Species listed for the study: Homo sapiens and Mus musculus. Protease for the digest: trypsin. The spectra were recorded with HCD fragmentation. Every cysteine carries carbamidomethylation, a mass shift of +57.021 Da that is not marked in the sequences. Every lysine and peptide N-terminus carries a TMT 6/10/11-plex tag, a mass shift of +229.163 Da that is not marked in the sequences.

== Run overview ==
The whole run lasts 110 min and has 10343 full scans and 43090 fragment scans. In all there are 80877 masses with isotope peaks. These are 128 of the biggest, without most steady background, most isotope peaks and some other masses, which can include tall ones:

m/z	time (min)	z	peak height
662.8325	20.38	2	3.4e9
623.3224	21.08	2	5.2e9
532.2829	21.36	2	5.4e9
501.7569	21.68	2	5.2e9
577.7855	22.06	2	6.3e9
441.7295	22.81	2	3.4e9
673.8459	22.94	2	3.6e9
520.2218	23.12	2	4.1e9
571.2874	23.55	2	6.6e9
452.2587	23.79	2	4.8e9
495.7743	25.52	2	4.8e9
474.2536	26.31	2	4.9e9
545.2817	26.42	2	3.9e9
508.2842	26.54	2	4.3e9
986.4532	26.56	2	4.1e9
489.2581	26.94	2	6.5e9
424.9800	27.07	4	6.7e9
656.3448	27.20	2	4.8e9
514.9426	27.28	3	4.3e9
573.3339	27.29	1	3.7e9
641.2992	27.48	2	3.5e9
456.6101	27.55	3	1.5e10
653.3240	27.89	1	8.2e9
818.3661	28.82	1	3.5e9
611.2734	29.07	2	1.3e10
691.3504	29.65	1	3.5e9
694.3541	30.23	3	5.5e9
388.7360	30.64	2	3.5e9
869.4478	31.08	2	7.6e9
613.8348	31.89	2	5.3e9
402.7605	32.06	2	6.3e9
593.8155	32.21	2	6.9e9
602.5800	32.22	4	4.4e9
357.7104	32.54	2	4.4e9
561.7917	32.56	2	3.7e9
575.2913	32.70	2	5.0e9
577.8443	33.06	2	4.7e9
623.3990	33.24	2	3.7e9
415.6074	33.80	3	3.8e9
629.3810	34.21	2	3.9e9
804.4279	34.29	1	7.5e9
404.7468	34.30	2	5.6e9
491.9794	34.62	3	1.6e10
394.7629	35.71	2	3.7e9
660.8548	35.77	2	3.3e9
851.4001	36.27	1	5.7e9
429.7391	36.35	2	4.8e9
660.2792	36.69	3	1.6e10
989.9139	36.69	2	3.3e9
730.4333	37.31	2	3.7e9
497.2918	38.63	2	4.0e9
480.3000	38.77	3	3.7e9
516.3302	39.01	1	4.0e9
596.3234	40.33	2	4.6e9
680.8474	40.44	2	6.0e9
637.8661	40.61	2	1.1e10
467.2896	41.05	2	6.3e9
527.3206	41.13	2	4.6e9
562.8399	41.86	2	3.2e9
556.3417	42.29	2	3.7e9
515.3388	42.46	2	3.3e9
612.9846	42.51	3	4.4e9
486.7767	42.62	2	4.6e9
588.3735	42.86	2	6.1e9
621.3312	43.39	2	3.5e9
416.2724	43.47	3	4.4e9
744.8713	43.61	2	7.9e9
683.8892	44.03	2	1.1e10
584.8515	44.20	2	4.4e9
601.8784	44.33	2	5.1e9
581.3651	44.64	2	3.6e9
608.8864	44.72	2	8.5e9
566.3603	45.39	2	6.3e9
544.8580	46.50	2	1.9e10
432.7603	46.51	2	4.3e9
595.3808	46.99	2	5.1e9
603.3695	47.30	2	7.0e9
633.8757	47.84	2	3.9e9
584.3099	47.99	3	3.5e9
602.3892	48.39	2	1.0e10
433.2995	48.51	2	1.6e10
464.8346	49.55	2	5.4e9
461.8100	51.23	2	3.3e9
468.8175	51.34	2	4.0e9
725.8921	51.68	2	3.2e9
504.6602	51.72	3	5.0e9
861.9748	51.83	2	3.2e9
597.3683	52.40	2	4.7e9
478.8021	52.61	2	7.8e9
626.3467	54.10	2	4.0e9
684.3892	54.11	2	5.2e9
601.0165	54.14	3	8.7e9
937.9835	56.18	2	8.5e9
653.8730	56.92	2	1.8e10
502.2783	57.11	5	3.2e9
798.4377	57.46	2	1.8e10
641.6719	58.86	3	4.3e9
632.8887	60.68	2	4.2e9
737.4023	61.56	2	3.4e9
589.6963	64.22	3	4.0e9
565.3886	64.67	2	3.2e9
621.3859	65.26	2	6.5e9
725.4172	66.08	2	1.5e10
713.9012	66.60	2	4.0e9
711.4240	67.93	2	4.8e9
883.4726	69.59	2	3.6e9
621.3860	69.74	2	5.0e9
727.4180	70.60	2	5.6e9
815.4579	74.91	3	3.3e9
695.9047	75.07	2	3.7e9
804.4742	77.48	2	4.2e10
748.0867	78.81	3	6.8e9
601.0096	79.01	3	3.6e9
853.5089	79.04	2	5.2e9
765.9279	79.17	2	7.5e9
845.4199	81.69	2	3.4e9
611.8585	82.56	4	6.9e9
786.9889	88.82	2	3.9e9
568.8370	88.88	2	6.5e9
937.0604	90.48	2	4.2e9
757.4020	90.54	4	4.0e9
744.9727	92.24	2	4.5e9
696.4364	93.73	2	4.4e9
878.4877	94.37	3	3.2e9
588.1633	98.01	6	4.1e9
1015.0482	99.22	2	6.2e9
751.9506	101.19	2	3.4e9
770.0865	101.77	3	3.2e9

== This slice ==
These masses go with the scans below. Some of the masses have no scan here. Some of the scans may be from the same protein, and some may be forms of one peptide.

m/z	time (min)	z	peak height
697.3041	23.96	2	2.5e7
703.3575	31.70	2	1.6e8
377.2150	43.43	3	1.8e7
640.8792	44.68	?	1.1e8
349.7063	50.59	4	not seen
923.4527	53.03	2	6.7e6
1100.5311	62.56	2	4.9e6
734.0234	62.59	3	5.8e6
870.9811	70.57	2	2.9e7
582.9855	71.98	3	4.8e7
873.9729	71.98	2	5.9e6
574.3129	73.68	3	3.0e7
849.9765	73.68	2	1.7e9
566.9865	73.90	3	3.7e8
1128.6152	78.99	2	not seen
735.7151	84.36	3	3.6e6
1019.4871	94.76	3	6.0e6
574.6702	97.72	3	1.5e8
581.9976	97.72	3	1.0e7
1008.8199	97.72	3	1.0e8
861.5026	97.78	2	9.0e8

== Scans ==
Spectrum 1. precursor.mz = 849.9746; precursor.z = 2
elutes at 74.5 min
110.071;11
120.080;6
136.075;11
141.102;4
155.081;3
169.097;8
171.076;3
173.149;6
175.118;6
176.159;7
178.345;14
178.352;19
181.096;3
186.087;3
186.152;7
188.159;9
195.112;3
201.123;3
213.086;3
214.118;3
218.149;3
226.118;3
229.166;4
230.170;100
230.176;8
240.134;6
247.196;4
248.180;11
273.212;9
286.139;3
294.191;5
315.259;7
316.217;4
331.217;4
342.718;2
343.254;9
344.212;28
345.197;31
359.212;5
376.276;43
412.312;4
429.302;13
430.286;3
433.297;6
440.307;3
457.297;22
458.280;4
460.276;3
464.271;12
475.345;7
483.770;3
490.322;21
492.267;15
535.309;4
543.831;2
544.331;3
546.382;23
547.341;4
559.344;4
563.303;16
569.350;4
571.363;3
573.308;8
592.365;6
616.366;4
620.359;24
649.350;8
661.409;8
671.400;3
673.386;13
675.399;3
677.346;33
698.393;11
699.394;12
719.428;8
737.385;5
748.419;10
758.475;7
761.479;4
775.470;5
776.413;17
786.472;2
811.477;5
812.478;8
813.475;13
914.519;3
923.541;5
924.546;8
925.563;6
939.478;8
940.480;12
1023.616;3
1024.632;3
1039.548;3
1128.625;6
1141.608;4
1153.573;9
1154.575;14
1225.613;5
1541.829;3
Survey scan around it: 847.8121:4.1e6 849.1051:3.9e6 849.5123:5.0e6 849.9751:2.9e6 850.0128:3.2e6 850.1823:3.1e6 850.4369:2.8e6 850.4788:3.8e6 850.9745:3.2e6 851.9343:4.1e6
Annotated peaks:
ion	m/z
whole tag	230.170
y1	376.276
b4	677.346
b1	345.197
y3	546.382
b5	776.413
b3	563.303
b2	492.267
a2	464.271
imm(Y)	136.075
a5	748.419
b8	1153.573
b6	939.478
y4	661.409
a4	649.350
y2	475.345
imm(F)	120.080
y6	923.541
a3	535.309
internal-VDA	286.139
ID: DFANVYVDAVK (prob. 99%)
Source protein: Apolipoprotein A-I (Apoa1, Q00623, Mus musculus)

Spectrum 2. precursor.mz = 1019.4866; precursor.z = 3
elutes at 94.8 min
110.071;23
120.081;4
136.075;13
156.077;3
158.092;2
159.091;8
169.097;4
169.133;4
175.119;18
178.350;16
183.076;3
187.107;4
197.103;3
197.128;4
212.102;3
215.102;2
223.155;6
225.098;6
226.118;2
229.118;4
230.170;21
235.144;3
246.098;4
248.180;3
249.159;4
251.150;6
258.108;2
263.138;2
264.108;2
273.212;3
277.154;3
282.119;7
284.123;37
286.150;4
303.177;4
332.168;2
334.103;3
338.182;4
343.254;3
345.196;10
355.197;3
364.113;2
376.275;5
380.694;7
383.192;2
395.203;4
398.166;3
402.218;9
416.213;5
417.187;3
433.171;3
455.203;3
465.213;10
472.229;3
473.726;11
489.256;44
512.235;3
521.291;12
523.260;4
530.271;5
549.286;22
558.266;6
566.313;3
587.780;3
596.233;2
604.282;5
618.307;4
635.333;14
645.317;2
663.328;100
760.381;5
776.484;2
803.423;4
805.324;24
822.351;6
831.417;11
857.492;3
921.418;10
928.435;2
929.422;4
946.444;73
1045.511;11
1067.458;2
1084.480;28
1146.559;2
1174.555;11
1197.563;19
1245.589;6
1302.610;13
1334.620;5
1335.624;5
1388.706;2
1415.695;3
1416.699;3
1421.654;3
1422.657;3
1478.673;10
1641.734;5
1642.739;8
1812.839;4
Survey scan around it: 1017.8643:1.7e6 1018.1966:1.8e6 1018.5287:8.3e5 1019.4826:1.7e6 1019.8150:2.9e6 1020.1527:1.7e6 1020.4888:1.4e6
Annotated peaks:
ion	m/z
b4	663.328
b7	946.444
y3	489.256
internal-PAD	284.123
y7	1084.480
y5-NH3	805.324
imm(H)	110.071
b3	549.286
whole tag	230.170
y8	1197.563
y1	175.119
a4	635.333
imm(Y)	136.075
b11	1302.610
a3	521.291
b8	1045.511
b6	831.417
b9	1174.555
y11	1478.673
y6	921.418
b1	345.196
b2	402.218
imm(W)	159.091
y12 13C	1642.739
internal-GSH	282.119
internal-HL	251.150
y5	822.351
internal-SH	225.098
internal-HL-CO	223.155
b10	1245.589
y12	1641.734
y9 13C	1335.624
b5	760.381
y4	604.282
y9	1334.620
y2-NH3	286.150
imm(F)	120.081
b7-NH3	929.422
internal-DV-CO	187.107
a6	803.423
y2	303.177
internal-GSHL	395.203
internal-PA	169.097
internal-VE	229.118
internal-LY-CO	249.159
internal-SHL	338.182
y3-NH3	472.229
internal-NPAD	398.166
b12 13C	1416.699
y10 13C	1422.657
internal-SH-CO	197.103
internal-NP	212.102
internal-VW[Dioxidation]D	433.171
b12	1415.695
y10	1421.654
internal-PADVE	512.235
internal-W[Dioxidation]D	334.103
internal-YV-CO	235.144
internal-LY	277.154
a9	1146.559
internal-GSH-H2O	264.108
internal-YVW[Dioxidation]D	596.233
y1-NH3	158.092
internal-DV	215.102
internal-EAG	258.108
internal-YV	263.138
b4-H2O	645.317
internal-PADV	383.192
b7-H2O	928.435
y7-NH3	1067.458
ID: DGFNPADVEAGLYGSHLYVW[Dioxidation]DWQR (prob. 90%)
Source protein: Methanethiol oxidase (SELENBP1, Q13228, Homo sapiens)

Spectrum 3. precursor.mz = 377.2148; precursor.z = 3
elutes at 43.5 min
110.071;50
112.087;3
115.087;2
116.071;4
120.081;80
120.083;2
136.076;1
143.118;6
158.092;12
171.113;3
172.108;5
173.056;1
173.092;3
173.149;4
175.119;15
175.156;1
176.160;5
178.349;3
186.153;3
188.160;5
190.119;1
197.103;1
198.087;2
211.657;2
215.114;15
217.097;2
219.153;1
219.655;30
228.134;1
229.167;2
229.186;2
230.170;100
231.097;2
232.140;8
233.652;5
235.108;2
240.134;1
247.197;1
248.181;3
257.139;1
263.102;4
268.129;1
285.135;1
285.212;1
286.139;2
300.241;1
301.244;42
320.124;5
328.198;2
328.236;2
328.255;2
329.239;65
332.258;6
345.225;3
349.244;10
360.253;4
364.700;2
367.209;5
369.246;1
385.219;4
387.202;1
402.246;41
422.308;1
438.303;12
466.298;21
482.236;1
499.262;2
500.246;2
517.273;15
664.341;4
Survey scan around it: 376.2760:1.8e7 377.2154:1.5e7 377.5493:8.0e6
Annotated peaks:
ion	m/z
whole tag	230.170
imm(F)	120.081
b1	329.239
imm(H)	110.071
a1	301.244
y4	402.246
b2	466.298
y1	175.119
y2-NH3	215.114
y5	517.273
y1-NH3	158.092
a2	438.303
y2	232.140
internal-GL-CO	143.118
internal-FDG	320.124
b2^2+	233.652
y6	664.341
internal-FD	263.102
y4-NH3	385.219
internal-GL	171.113
imm(R-NH3)	112.087
y3	345.225
b4^2+	364.700
y3-NH3	328.198
internal-FD-CO	235.108
y5-H2O	499.262
y5-NH3	500.246
internal-DGL	286.139
internal-HF-CO	257.139
internal-GLG	228.134
internal-DG	173.056
internal-HF	285.135
ID: VHFDGLGR (prob. 99%)
Source protein: Sorting and assembly machinery component 50 homolog (SAMM50, Q9Y512, Homo sapiens)

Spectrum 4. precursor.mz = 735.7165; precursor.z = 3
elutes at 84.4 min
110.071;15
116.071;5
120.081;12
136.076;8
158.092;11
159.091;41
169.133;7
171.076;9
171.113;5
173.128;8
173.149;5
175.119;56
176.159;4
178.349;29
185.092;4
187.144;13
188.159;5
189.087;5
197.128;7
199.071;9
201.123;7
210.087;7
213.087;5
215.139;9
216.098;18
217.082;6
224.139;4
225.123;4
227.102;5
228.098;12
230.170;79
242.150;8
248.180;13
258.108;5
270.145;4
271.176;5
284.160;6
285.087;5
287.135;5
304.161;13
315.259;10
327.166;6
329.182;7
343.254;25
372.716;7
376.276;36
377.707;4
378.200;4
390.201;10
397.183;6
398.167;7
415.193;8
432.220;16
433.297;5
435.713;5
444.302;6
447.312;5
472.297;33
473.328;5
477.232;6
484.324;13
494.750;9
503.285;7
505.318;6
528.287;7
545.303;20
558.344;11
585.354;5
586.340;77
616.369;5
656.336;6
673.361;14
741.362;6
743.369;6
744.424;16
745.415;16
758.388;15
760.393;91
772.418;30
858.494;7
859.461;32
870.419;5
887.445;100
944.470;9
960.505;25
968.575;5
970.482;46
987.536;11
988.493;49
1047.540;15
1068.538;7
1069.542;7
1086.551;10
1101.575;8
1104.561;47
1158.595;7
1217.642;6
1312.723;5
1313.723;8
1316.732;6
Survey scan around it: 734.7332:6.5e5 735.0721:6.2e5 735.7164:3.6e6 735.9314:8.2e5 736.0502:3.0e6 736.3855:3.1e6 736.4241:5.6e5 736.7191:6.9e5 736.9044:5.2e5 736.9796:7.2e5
Annotated peaks:
ion	m/z
b5	887.445
y6	760.393
whole tag	230.170
b3	586.340
y1	175.119
b6	988.493
y10	1104.561
b6-H2O	970.482
imm(W)	159.091
b2	472.297
y7	859.461
b4	772.418
b1	343.254
y8	960.505
y4	545.303
internal-SQ	216.098
a4	744.424
y3	432.220
y9	1047.540
y5	673.361
y2	304.161
internal-TL-CO	187.144
y1-NH3	158.092
a3	558.344
a1	315.259
y10-H2O	1086.551
internal-DT-H2O	199.071
internal-ST-H2O	171.076
internal-TL	215.139
internal-QL	242.150
y3-NH3	415.193
internal-TV-CO	173.128
b7	1101.575
b8	1158.595
internal-TL-H2O	197.128
internal-SQL	329.182
internal-TV	201.123
y5-NH3	656.336
y11	1217.642
a2	444.302
internal-DT	217.082
y6-NH3	743.369
internal-LG	171.113
b5-NH3	870.419
internal-QE	258.108
internal-ST	189.087
y2-NH3	287.135
ID: LENWDTLGSTVSQLQER (prob. 99%)
Source protein: Apolipoprotein A-I (Apoa1, Q00623, Mus musculus)

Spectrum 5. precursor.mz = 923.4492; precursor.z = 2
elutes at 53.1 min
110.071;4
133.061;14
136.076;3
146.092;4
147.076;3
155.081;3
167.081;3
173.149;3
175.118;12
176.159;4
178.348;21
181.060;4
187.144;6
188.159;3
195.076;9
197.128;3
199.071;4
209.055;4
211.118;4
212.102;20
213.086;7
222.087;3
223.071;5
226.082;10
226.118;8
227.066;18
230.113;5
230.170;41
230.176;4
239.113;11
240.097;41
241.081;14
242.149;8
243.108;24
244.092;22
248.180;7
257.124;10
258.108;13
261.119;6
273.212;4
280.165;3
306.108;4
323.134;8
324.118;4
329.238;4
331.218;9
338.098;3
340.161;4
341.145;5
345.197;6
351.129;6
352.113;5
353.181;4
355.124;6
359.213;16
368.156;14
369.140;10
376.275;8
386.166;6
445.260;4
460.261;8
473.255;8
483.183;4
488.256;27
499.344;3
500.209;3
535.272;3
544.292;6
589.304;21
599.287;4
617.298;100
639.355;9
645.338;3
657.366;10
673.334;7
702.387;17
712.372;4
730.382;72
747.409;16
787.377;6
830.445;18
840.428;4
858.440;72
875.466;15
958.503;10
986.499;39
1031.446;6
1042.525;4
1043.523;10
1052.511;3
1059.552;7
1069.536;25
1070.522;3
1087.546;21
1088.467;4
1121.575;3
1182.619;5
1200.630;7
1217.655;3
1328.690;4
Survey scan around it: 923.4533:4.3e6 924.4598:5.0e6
Annotated peaks: none
ID: no reliable match

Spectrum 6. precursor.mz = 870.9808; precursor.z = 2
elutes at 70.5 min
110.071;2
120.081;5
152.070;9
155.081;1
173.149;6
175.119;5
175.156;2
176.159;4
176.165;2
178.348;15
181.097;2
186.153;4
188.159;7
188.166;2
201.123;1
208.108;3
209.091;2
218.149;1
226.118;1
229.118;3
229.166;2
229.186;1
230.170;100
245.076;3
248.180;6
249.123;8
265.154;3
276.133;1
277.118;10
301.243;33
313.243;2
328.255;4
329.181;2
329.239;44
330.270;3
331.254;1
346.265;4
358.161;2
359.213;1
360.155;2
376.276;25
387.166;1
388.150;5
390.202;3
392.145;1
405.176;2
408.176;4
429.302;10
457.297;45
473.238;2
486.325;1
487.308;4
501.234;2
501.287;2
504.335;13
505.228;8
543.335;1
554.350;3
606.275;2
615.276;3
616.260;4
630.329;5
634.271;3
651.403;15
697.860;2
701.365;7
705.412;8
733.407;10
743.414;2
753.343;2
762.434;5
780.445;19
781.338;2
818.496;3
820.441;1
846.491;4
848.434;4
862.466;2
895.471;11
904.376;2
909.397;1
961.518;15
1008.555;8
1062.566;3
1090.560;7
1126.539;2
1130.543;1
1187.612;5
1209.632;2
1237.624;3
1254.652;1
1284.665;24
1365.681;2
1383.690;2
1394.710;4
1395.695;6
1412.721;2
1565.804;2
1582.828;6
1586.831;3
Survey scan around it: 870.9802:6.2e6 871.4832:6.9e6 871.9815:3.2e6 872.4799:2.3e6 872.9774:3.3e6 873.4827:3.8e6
Annotated peaks: none
ID: no reliable match

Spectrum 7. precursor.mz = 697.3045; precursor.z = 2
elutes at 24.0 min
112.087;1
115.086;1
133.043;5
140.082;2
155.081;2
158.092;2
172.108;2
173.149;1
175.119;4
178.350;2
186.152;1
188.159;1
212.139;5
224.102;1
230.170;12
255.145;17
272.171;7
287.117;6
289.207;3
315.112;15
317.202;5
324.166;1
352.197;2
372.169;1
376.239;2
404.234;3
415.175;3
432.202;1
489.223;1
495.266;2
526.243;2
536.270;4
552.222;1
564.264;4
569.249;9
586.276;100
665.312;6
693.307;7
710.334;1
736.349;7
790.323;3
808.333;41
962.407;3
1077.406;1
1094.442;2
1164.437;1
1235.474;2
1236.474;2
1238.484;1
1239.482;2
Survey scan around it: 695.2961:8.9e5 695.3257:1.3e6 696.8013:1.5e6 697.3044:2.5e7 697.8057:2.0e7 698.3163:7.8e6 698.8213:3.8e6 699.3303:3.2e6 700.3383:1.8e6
Annotated peaks:
ion	m/z
y5	586.276
b5	808.333
y2-NH3	255.145
internal-PGC	315.112
whole tag	230.170
y5-NH3	569.249
b4	693.307
y2	272.171
a4	665.312
imm(C(cam))	133.043
b1	317.202
b3	564.264
y1	175.119
a3	536.270
y3-NH3	415.175
b2	404.234
b7	962.407
a1	289.207
b5-H2O	790.323
y1-NH3	158.092
internal-PG	155.081
a2	376.239
y4	489.223
y3	432.202
imm(R-NH3)	112.087
y9	1077.406
ID: SSCEDPGCPR (prob. 99%)
Source protein: Tyrosine-protein kinase HCK (Hck, P08103, Mus musculus)

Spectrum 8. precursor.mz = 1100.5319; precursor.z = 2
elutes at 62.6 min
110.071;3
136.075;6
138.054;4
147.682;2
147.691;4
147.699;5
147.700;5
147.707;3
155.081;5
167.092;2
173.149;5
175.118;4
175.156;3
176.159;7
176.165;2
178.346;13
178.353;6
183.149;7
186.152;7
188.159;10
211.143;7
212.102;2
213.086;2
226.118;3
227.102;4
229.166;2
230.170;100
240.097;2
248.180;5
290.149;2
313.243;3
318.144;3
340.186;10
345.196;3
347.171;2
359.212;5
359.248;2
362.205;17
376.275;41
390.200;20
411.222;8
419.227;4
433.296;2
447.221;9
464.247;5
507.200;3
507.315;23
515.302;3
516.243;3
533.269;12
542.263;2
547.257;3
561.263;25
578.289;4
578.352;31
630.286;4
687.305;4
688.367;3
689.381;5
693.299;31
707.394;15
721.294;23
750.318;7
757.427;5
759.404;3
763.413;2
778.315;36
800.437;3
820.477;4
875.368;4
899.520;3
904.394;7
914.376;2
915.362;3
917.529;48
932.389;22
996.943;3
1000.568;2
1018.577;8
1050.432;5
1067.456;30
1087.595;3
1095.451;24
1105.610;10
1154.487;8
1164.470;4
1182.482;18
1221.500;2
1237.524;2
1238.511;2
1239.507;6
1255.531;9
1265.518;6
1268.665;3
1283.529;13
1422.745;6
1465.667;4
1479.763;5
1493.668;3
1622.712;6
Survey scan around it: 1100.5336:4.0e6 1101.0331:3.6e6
Annotated peaks:
ion	m/z
whole tag	230.170
y6	917.529
y1	376.275
b5	778.315
y3	578.352
a4	693.299
a8	1067.456
b3	561.263
b8	1095.451
y2	507.315
b4	721.294
b7	932.389
b1	390.200
b9	1182.482
a1	362.205
y4	707.394
b10	1283.529
a3	533.269
internal-PLE	340.186
y8	1105.610
a10	1255.531
b2	447.221
internal-PLEA	411.222
y7	1018.577
a9	1154.487
a5	750.318
internal-PL-CO	183.149
a7	904.394
internal-PL	211.143
b10-H2O	1265.518
imm(Y)	136.075
y11	1422.745
b13	1622.712
y4-H2O	689.381
internal-GP	155.081
y12	1479.763
b9-H2O	1164.470
a2	419.227
a12	1465.667
b6	875.368
y5	820.477
y9	1268.665
b7-NH3	915.362
y6-H2O	899.520
internal-PGY	318.144
b12	1493.668
y8-H2O	1087.595
y7-H2O	1000.568
internal-GPG	212.102
b7-H2O	914.376
internal-PLEAM	542.263
y1-NH3	359.248
ID: CGNCGPGYSTPLEAMK (prob. 99%)
Source protein: Methanethiol oxidase (SELENBP1, Q13228, Homo sapiens)

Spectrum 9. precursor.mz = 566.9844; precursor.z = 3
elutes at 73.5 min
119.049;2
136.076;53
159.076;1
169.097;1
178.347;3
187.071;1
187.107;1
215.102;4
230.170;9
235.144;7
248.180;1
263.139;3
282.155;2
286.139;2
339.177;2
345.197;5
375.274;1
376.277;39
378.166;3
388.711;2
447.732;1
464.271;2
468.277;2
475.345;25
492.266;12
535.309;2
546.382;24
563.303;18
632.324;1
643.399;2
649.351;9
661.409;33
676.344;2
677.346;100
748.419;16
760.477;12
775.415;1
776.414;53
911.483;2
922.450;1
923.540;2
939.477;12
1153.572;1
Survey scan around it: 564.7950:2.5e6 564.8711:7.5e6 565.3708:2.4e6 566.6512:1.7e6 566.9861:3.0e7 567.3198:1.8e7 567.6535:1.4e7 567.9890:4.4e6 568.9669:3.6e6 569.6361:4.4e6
Same neutral mass as scan 1, in a different charge state. Recurring here: that scan's b5, b6, b8, y1, y2, y3, y4 and y6.
Annotated peaks:
ion	m/z
b4	677.346
b5	776.414
imm(Y)	136.076
y1	376.277
y4	661.409
y2	475.345
y3	546.382
b3	563.303
a5	748.419
b2	492.266
y5	760.477
b6	939.477
whole tag	230.170
a4	649.351
internal-VY-CO	235.144
b1	345.197
internal-VD	215.102
internal-YVD	378.166
internal-VY	263.139
a6	911.483
y6	923.540
a2	464.271
internal-VDA	286.139
a3	535.309
y4-H2O	643.399
internal-DA-CO	159.076
b8	1153.572
internal-VD-CO	187.107
b6-NH3	922.450
internal-DA	187.071
ID: DFANVYVDAVK (prob. 99%)
Source protein: Apolipoprotein A-I (Apoa1, Q00623, Mus musculus)

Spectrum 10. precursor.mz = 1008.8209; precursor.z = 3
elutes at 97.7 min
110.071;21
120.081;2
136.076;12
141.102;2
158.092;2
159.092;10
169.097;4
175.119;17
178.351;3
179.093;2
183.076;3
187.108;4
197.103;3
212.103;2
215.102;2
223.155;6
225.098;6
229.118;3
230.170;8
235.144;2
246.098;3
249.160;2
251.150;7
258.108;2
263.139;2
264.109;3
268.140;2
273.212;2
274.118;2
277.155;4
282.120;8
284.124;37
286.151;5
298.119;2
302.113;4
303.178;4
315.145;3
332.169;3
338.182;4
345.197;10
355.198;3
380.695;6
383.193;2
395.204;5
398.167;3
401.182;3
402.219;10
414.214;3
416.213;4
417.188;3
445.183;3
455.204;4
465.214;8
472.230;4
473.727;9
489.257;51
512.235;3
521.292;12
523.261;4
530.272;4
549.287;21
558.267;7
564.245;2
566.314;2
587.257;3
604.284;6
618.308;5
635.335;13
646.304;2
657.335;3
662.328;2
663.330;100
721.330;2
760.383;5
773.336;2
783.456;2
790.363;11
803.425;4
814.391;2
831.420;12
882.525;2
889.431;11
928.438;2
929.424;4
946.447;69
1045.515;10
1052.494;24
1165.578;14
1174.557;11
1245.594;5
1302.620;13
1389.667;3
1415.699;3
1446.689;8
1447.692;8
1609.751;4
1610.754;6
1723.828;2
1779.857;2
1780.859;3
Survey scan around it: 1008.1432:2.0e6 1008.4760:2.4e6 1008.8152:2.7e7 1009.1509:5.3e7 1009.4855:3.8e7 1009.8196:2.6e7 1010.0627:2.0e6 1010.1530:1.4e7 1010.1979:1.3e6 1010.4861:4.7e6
Relative to scan 2, this peptide measures about 32.00 Da lighter. Recurring here: scan 2's b9, b10, b11, b12, y1, y2, y3 and y4. Moved by the same mass: scan 2's y5 to 790.363, y6 to 889.431, y7 to 1052.494, y8 to 1165.578, y10 to 1389.667.
Annotated peaks:
ion	m/z
b4	663.330
b7	946.447
y3	489.257
internal-PAD	284.124
y7	1052.494
b3	549.287
imm(H)	110.071
y1	175.119
y8	1165.578
b11	1302.620
a4	635.335
a3	521.292
imm(Y)	136.076
b6	831.420
y5	790.363
y6	889.431
b9	1174.557
b8	1045.515
b2	402.219
imm(W)	159.092
b1	345.197
y11 13C	1447.692
internal-GSH	282.120
whole tag	230.170
y11	1446.689
internal-HL	251.150
y4	604.284
y12 13C	1610.754
internal-HL-CO	223.155
internal-SH	225.098
y2-NH3	286.151
b10	1245.594
b5	760.383
internal-GSHL	395.204
y12	1609.751
internal-WD	302.113
y3-NH3	472.230
internal-SHL	338.182
internal-PA	169.097
a6	803.425
internal-LY	277.155
y2	303.178
b7-NH3	929.424
internal-DV-CO	187.108
internal-VE	229.118
y14 13C	1780.859
internal-WQ	315.145
internal-SH-CO	197.103
internal-PADVE	512.235
internal-GSH-H2O	264.109
internal-VWD	401.182
y4-NH3	587.257
y10	1389.667
internal-YGSH	445.183
internal-NPAD	398.167
b12	1415.699
internal-HLY	414.214
b4-NH3	646.304
internal-YV-CO	235.144
internal-YVWD	564.245
b6-NH3	814.391
internal-PADV	383.193
internal-LY-CO	249.160
internal-NP	212.103
y1-NH3	158.092
internal-DV	215.102
imm(F)	120.081
internal-YV	263.139
internal-WD-CO	274.118
internal-PA-CO	141.102
b7-H2O	928.438
internal-EAG	258.108
y14	1779.857
y5-NH3	773.336
ID: DGFNPADVEAGLYGSHLYVWDWQR (prob. 99%)
Source protein: Methanethiol oxidase (SELENBP1, Q13228, Homo sapiens)

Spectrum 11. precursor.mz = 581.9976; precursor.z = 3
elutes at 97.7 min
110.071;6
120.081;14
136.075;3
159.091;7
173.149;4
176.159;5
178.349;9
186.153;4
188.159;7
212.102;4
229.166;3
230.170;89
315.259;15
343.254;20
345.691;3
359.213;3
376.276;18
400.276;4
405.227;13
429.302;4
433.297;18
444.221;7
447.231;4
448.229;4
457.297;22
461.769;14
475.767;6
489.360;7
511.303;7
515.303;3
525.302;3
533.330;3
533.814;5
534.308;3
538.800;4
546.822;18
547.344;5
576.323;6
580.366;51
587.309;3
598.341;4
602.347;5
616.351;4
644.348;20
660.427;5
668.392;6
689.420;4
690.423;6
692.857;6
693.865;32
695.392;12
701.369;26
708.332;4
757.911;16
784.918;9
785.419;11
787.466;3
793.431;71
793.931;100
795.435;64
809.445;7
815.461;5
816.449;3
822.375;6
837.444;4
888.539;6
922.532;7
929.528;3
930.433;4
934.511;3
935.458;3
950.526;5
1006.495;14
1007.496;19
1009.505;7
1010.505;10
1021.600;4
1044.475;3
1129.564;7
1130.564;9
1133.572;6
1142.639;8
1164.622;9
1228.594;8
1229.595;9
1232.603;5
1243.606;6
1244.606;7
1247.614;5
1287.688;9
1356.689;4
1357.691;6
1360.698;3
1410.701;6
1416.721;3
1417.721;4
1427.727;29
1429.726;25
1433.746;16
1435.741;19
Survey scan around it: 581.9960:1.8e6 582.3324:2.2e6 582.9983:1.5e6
Annotated peaks:
ion	m/z
whole tag	230.170
y3	580.366
y10^2+	701.369
b2	457.297
y9^2+	644.348
b1	343.254
y1	376.276
y2	433.297
a1	315.259
imm(F)	120.081
y9	1287.688
b8	1164.622
b4	668.392
precursor-NH3^3+	576.323
y10-NH3^2+	692.857
b5	815.461
internal-PNFLVD[Cation:Na]	708.332
a2	429.302
y7^2+	538.800
y5	816.449
a5	787.466
y8-NH3^2+	587.309
y6	929.528
ID: LNPNFLVDFGK + a sodium ion in place of a proton (+21.982 Da) (site open) (prob. 90%)
Source protein: Methanethiol oxidase (SELENBP1, Q13228, Homo sapiens) (or a close relative)

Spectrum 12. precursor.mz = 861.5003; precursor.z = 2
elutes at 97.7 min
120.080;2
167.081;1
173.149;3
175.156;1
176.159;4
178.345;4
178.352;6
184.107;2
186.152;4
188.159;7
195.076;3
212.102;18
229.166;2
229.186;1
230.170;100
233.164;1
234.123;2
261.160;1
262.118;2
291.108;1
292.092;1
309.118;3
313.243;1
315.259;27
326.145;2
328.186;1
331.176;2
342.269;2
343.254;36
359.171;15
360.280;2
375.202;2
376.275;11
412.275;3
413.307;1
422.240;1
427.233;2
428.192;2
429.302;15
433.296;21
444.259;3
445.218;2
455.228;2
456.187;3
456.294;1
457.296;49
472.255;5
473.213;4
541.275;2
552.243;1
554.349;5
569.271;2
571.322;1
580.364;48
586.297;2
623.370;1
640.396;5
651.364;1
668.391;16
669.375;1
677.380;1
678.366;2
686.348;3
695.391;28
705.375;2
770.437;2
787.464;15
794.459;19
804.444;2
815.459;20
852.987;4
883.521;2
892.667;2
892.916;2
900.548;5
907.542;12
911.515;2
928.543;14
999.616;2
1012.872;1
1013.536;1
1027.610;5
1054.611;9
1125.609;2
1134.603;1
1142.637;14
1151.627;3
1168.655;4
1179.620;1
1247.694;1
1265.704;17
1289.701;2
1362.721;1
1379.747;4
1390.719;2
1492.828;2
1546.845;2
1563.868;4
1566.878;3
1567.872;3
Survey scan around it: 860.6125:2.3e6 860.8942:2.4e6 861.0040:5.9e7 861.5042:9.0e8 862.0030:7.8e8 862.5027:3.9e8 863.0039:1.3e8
Relative to scan 11, this peptide measures about 21.98 Da lighter. Recurring here: scan 11's b1, b2, b4, b5, y1, y2 and y3. Shifted by that mass: that scan's b8 to 1142.637, y5 to 794.459, y6 to 907.542, y9 to 1265.704.
Annotated peaks:
ion	m/z
whole tag	230.170
b2	457.296
y3	580.364
b1	343.254
y4	695.391
a1	315.259
y2	433.296
b5	815.459
y5	794.459
internal-NP	212.102
y9	1265.704
b4	668.391
a2	429.302
a5	787.464
internal-PNF	359.171
b8	1142.637
b6	928.543
y6	907.542
y1	376.275
y7	1054.611
b7	1027.610
internal-PNFL	472.255
a4	640.396
b3	554.349
a6	900.548
y10	1379.747
precursor-NH3^2+	852.987
y8	1168.655
internal-NPNF	473.213
internal-PNFLVD	686.348
y8-NH3	1151.627
internal-NFL	375.202
internal-NPN	326.145
b8-NH3	1125.609
imm(F)	120.080
internal-NF	262.118
b9	1289.701
internal-NF-CO	234.123
internal-NP-CO	184.107
b6-NH3	911.515
a7	999.616
y4-NH3	678.366
internal-PNFLV	571.322
internal-LVD	328.186
y9-H2O	1247.694
b4-NH3	651.364
y10-NH3	1362.721
internal-FL-CO	233.164
y4-H2O	677.380
internal-FL	261.160
ID: LNPNFLVDFGK (prob. 99%)
Source protein: Methanethiol oxidase (SELENBP1, Q13228, Homo sapiens) (or a close relative)

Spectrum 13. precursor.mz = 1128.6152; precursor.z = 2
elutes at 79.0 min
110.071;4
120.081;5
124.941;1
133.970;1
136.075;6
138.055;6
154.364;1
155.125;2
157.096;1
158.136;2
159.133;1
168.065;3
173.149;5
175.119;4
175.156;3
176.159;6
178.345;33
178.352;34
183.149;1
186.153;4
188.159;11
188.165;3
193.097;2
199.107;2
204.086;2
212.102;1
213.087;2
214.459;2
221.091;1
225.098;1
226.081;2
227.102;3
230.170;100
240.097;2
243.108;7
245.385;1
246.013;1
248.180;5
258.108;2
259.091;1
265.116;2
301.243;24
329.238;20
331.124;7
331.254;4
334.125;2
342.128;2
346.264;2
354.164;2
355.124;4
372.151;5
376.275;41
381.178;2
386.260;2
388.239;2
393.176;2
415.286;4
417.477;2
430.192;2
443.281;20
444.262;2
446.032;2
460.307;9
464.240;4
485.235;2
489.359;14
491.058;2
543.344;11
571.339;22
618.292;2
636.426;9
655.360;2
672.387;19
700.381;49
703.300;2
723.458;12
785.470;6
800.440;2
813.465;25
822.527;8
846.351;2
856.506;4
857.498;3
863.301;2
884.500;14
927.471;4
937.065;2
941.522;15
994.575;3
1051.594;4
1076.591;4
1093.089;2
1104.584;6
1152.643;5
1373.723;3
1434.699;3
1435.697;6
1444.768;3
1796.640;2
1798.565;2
Annotated peaks:
ion	m/z
whole tag	230.170
b4	700.381
y1	376.275
b5	813.465
a1	301.243
b3	571.339
b2	443.281
b1	329.238
a4	672.387
b7	941.522
y2	489.359
b6	884.500
y4	723.458
a3	543.344
y3	636.426
y5	822.527
internal-TGGD	331.124
internal-NQ	243.108
a5	785.470
b8	1104.584
imm(Y)	136.075
internal-NQE	372.151
y9	1152.643
imm(F)	120.081
a2	415.286
y8	1051.594
a8	1076.591
a6	856.506
b12	1434.699
y7	994.575
internal-YT	265.116
internal-QE-H2O	240.097
internal-NQEL	485.235
internal-GY-CO	193.097
internal-QE	258.108
internal-AGYT	393.176
internal-GY	221.091
ID: VNQELAGYTGGDVSFIK (prob. 99%)
Source protein: Sorting and assembly machinery component 50 homolog (SAMM50, Q9Y512, Homo sapiens)

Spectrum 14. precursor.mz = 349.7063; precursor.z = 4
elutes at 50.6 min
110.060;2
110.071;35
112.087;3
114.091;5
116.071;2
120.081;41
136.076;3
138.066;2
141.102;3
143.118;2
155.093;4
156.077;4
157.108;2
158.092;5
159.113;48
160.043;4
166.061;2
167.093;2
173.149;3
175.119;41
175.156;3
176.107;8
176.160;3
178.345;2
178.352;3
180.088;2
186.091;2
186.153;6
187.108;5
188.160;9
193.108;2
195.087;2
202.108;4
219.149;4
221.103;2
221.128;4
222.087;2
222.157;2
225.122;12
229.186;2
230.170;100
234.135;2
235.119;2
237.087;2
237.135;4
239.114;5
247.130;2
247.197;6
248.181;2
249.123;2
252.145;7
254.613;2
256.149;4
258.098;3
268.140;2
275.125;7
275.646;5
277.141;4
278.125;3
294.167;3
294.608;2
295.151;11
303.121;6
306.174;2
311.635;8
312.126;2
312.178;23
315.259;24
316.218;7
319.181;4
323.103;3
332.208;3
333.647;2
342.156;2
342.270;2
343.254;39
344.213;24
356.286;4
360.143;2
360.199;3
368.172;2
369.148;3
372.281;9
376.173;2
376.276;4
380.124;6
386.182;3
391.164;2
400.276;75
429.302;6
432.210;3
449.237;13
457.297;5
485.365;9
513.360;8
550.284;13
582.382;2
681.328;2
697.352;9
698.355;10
Annotated peaks:
ion	m/z
whole tag	230.170
b2	400.276
internal-SV-CO	159.113
imm(F)	120.081
y1	175.119
b1	343.254
imm(H)	110.071
a1	315.259
y2	312.178
y3	449.237
y4	550.284
y3^2+	225.122
a2	372.281
a3	485.365
y5	697.352
b3	513.360
internal-HH	275.125
internal-SV	187.108
y4^2+	275.646
y1-NH3	158.092
internal-TH	239.114
internal-FT-CO	221.128
internal-FTH	386.182
y3-NH3	432.210
y2-H2O	294.167
imm(R-NH3)	112.087
b4-H2O	582.382
internal-FTH-H2O	368.172
y1-H2O	157.108
internal-HH-CO	247.130
internal-FT	249.123
internal-TH-H2O	221.103
internal-THH	376.173
ID: LGLSVFTHHR (prob. 99%)
Source protein: Multiple myeloma tumor-associated protein 2 (MMTAG2, Q9BU76, Homo sapiens)

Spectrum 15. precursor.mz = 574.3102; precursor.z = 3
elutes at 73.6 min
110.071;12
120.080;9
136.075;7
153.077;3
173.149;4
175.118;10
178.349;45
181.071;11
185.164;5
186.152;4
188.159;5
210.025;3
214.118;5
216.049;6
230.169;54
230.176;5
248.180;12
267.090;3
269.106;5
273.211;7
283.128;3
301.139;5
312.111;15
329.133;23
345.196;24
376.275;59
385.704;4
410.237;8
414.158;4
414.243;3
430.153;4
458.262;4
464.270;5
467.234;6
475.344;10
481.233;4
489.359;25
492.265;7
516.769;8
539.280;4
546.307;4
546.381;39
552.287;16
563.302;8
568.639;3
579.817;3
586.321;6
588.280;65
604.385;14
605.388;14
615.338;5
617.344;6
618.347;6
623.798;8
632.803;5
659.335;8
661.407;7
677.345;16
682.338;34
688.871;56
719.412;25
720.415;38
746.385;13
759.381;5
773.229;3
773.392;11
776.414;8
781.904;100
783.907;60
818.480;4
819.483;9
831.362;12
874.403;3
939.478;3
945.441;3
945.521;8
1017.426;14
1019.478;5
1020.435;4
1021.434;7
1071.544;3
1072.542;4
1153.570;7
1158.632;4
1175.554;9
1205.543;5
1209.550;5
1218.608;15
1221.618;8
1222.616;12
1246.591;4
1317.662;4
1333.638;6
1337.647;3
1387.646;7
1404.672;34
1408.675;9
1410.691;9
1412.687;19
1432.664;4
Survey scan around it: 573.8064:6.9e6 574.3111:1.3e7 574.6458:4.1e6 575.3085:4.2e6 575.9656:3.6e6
Relative to scan 1, the neutral mass is about 21.97 Da heavier. Shared peaks include scan 1's b2, b3, b4, b5, b6, y1, y2 and y3. Moved by the same mass: that scan's b8 to 1175.554, y6 to 945.521.
Annotated peaks:
ion	m/z
y1	376.275
y10^2+	688.871
whole tag	230.169
y3	546.381
b1	345.196
b4	677.345
y2	475.344
b8	1175.554
imm(F)	120.080
b4-H2O	659.335
b3	563.302
b5	776.414
y6	945.521
imm(Y)	136.075
b2	492.265
b5-NH3	759.381
y9^2+	615.338
a2	464.270
b9	1246.591
y8	1158.632
precursor-NH3^3+	568.639
y8^2+	579.817
b6	939.478
ID: DFANVYVDAVK + a sodium ion in place of a proton (+21.982 Da) (site open) (prob. 90%)
Source protein: Apolipoprotein A-I (Apoa1, Q00623, Mus musculus)

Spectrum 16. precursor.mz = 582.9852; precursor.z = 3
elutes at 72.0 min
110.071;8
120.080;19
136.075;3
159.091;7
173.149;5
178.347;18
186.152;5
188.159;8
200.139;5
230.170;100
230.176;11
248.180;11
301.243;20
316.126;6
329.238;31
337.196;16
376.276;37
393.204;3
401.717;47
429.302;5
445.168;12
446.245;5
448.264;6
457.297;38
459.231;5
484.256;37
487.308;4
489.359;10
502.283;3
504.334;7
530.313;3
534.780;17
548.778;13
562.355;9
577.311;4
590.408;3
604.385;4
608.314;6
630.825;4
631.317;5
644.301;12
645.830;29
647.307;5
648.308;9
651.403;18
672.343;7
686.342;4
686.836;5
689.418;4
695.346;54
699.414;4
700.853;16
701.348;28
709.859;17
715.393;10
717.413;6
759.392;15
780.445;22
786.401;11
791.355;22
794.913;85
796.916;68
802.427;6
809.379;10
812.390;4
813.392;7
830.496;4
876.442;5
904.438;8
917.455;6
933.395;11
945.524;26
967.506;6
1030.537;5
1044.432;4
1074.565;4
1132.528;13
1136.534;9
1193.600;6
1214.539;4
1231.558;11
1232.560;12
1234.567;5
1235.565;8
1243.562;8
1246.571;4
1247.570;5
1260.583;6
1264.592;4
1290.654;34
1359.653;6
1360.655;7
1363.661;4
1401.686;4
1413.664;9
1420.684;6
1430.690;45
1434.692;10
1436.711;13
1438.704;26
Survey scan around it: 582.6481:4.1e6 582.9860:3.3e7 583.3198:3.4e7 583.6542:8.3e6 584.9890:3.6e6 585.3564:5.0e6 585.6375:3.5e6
Annotated peaks:
ion	m/z
whole tag	230.170
y4^2+	401.717
b2	457.297
y1	376.276
y8	1290.654
b1	329.238
y8^2+	645.830
y9-NH3^2+	701.348
b6	945.524
a1	301.243
imm(F)	120.080
y3	651.403
y9^2+	709.859
y9-H2O^2+	700.853
y2	504.334
y4	802.427
y5	917.455
y7	1193.600
b4	717.413
y5^2+	459.231
y6	1030.537
a2	429.302
precursor-NH3^3+	577.311
b5	830.496
y9-NH3	1401.686
y2-NH3	487.308
a4	689.418
y4-NH3^2+	393.204
imm(Y)	136.075
ID: VQPYLDEFQK and a sodium ion in place of a proton (+21.982 Da), position not fixed by the fragments (prob. 90%)
Source protein: Apolipoprotein A-I (Apoa1, Q00623, Mus musculus)

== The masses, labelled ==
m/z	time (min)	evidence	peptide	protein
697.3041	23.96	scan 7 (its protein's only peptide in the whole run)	SSCEDPGCPR	Hck (rests on one peptide)
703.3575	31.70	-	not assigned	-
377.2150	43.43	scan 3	VHFDGLGR	SAMM50
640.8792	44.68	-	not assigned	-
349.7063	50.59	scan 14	LGLSVFTHHR	MMTAG2
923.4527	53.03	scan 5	not assigned	-
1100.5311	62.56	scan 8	CGNCGPGYSTPLEAMK	SELENBP1
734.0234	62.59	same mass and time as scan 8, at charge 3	CGNCGPGYSTPLEAMK	SELENBP1
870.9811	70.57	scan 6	not assigned	-
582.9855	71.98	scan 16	VQPYLDEFQK and a sodium ion in place of a proton (+21.982 Da), position not fixed by the fragments	Apoa1
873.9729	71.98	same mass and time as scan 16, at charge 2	VQPYLDEFQK with a sodium ion in place of a proton (+21.982 Da); the site is not settled	Apoa1
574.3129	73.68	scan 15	DFANVYVDAVK, carrying a sodium ion in place of a proton (+21.982 Da) at an undetermined site	Apoa1
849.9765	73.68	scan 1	DFANVYVDAVK	Apoa1
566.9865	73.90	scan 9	DFANVYVDAVK	Apoa1
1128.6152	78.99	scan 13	VNQELAGYTGGDVSFIK	SAMM50
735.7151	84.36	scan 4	LENWDTLGSTVSQLQER	Apoa1
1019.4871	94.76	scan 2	DGFNPADVEAGLYGSHLYVW[Dioxidation]DWQR	SELENBP1
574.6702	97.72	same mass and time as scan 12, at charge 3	LNPNFLVDFGK	SELENBP1 (or a close relative)
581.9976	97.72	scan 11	LNPNFLVDFGK with a sodium ion in place of a proton (+21.982 Da) (unlocalised)	SELENBP1 (or a close relative)
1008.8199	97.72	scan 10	DGFNPADVEAGLYGSHLYVWDWQR	SELENBP1
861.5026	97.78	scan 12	LNPNFLVDFGK	SELENBP1 (or a close relative)

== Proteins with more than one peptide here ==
- Scans 1, 4, 9, 15 and 16: 3 peptides of Apolipoprotein A-I (Apoa1, Q00623, Mus musculus). These scans cover residues 36-46, 70-86 and 120-129 of its 264 residues.
- Scans 2, 8, 10, 11 and 12: 3 peptides of Methanethiol oxidase (SELENBP1, Q13228, Homo sapiens). These scans cover residues 5-20, 212-235 and 438-448 of its 472 residues. 1 of the peptides could also come from a close relative.
- Scans 3 and 13: 2 peptides of Sorting and assembly machinery component 50 homolog (SAMM50, Q9Y512, Homo sapiens). These scans cover residues 50-57 and 281-297 of its 469 residues.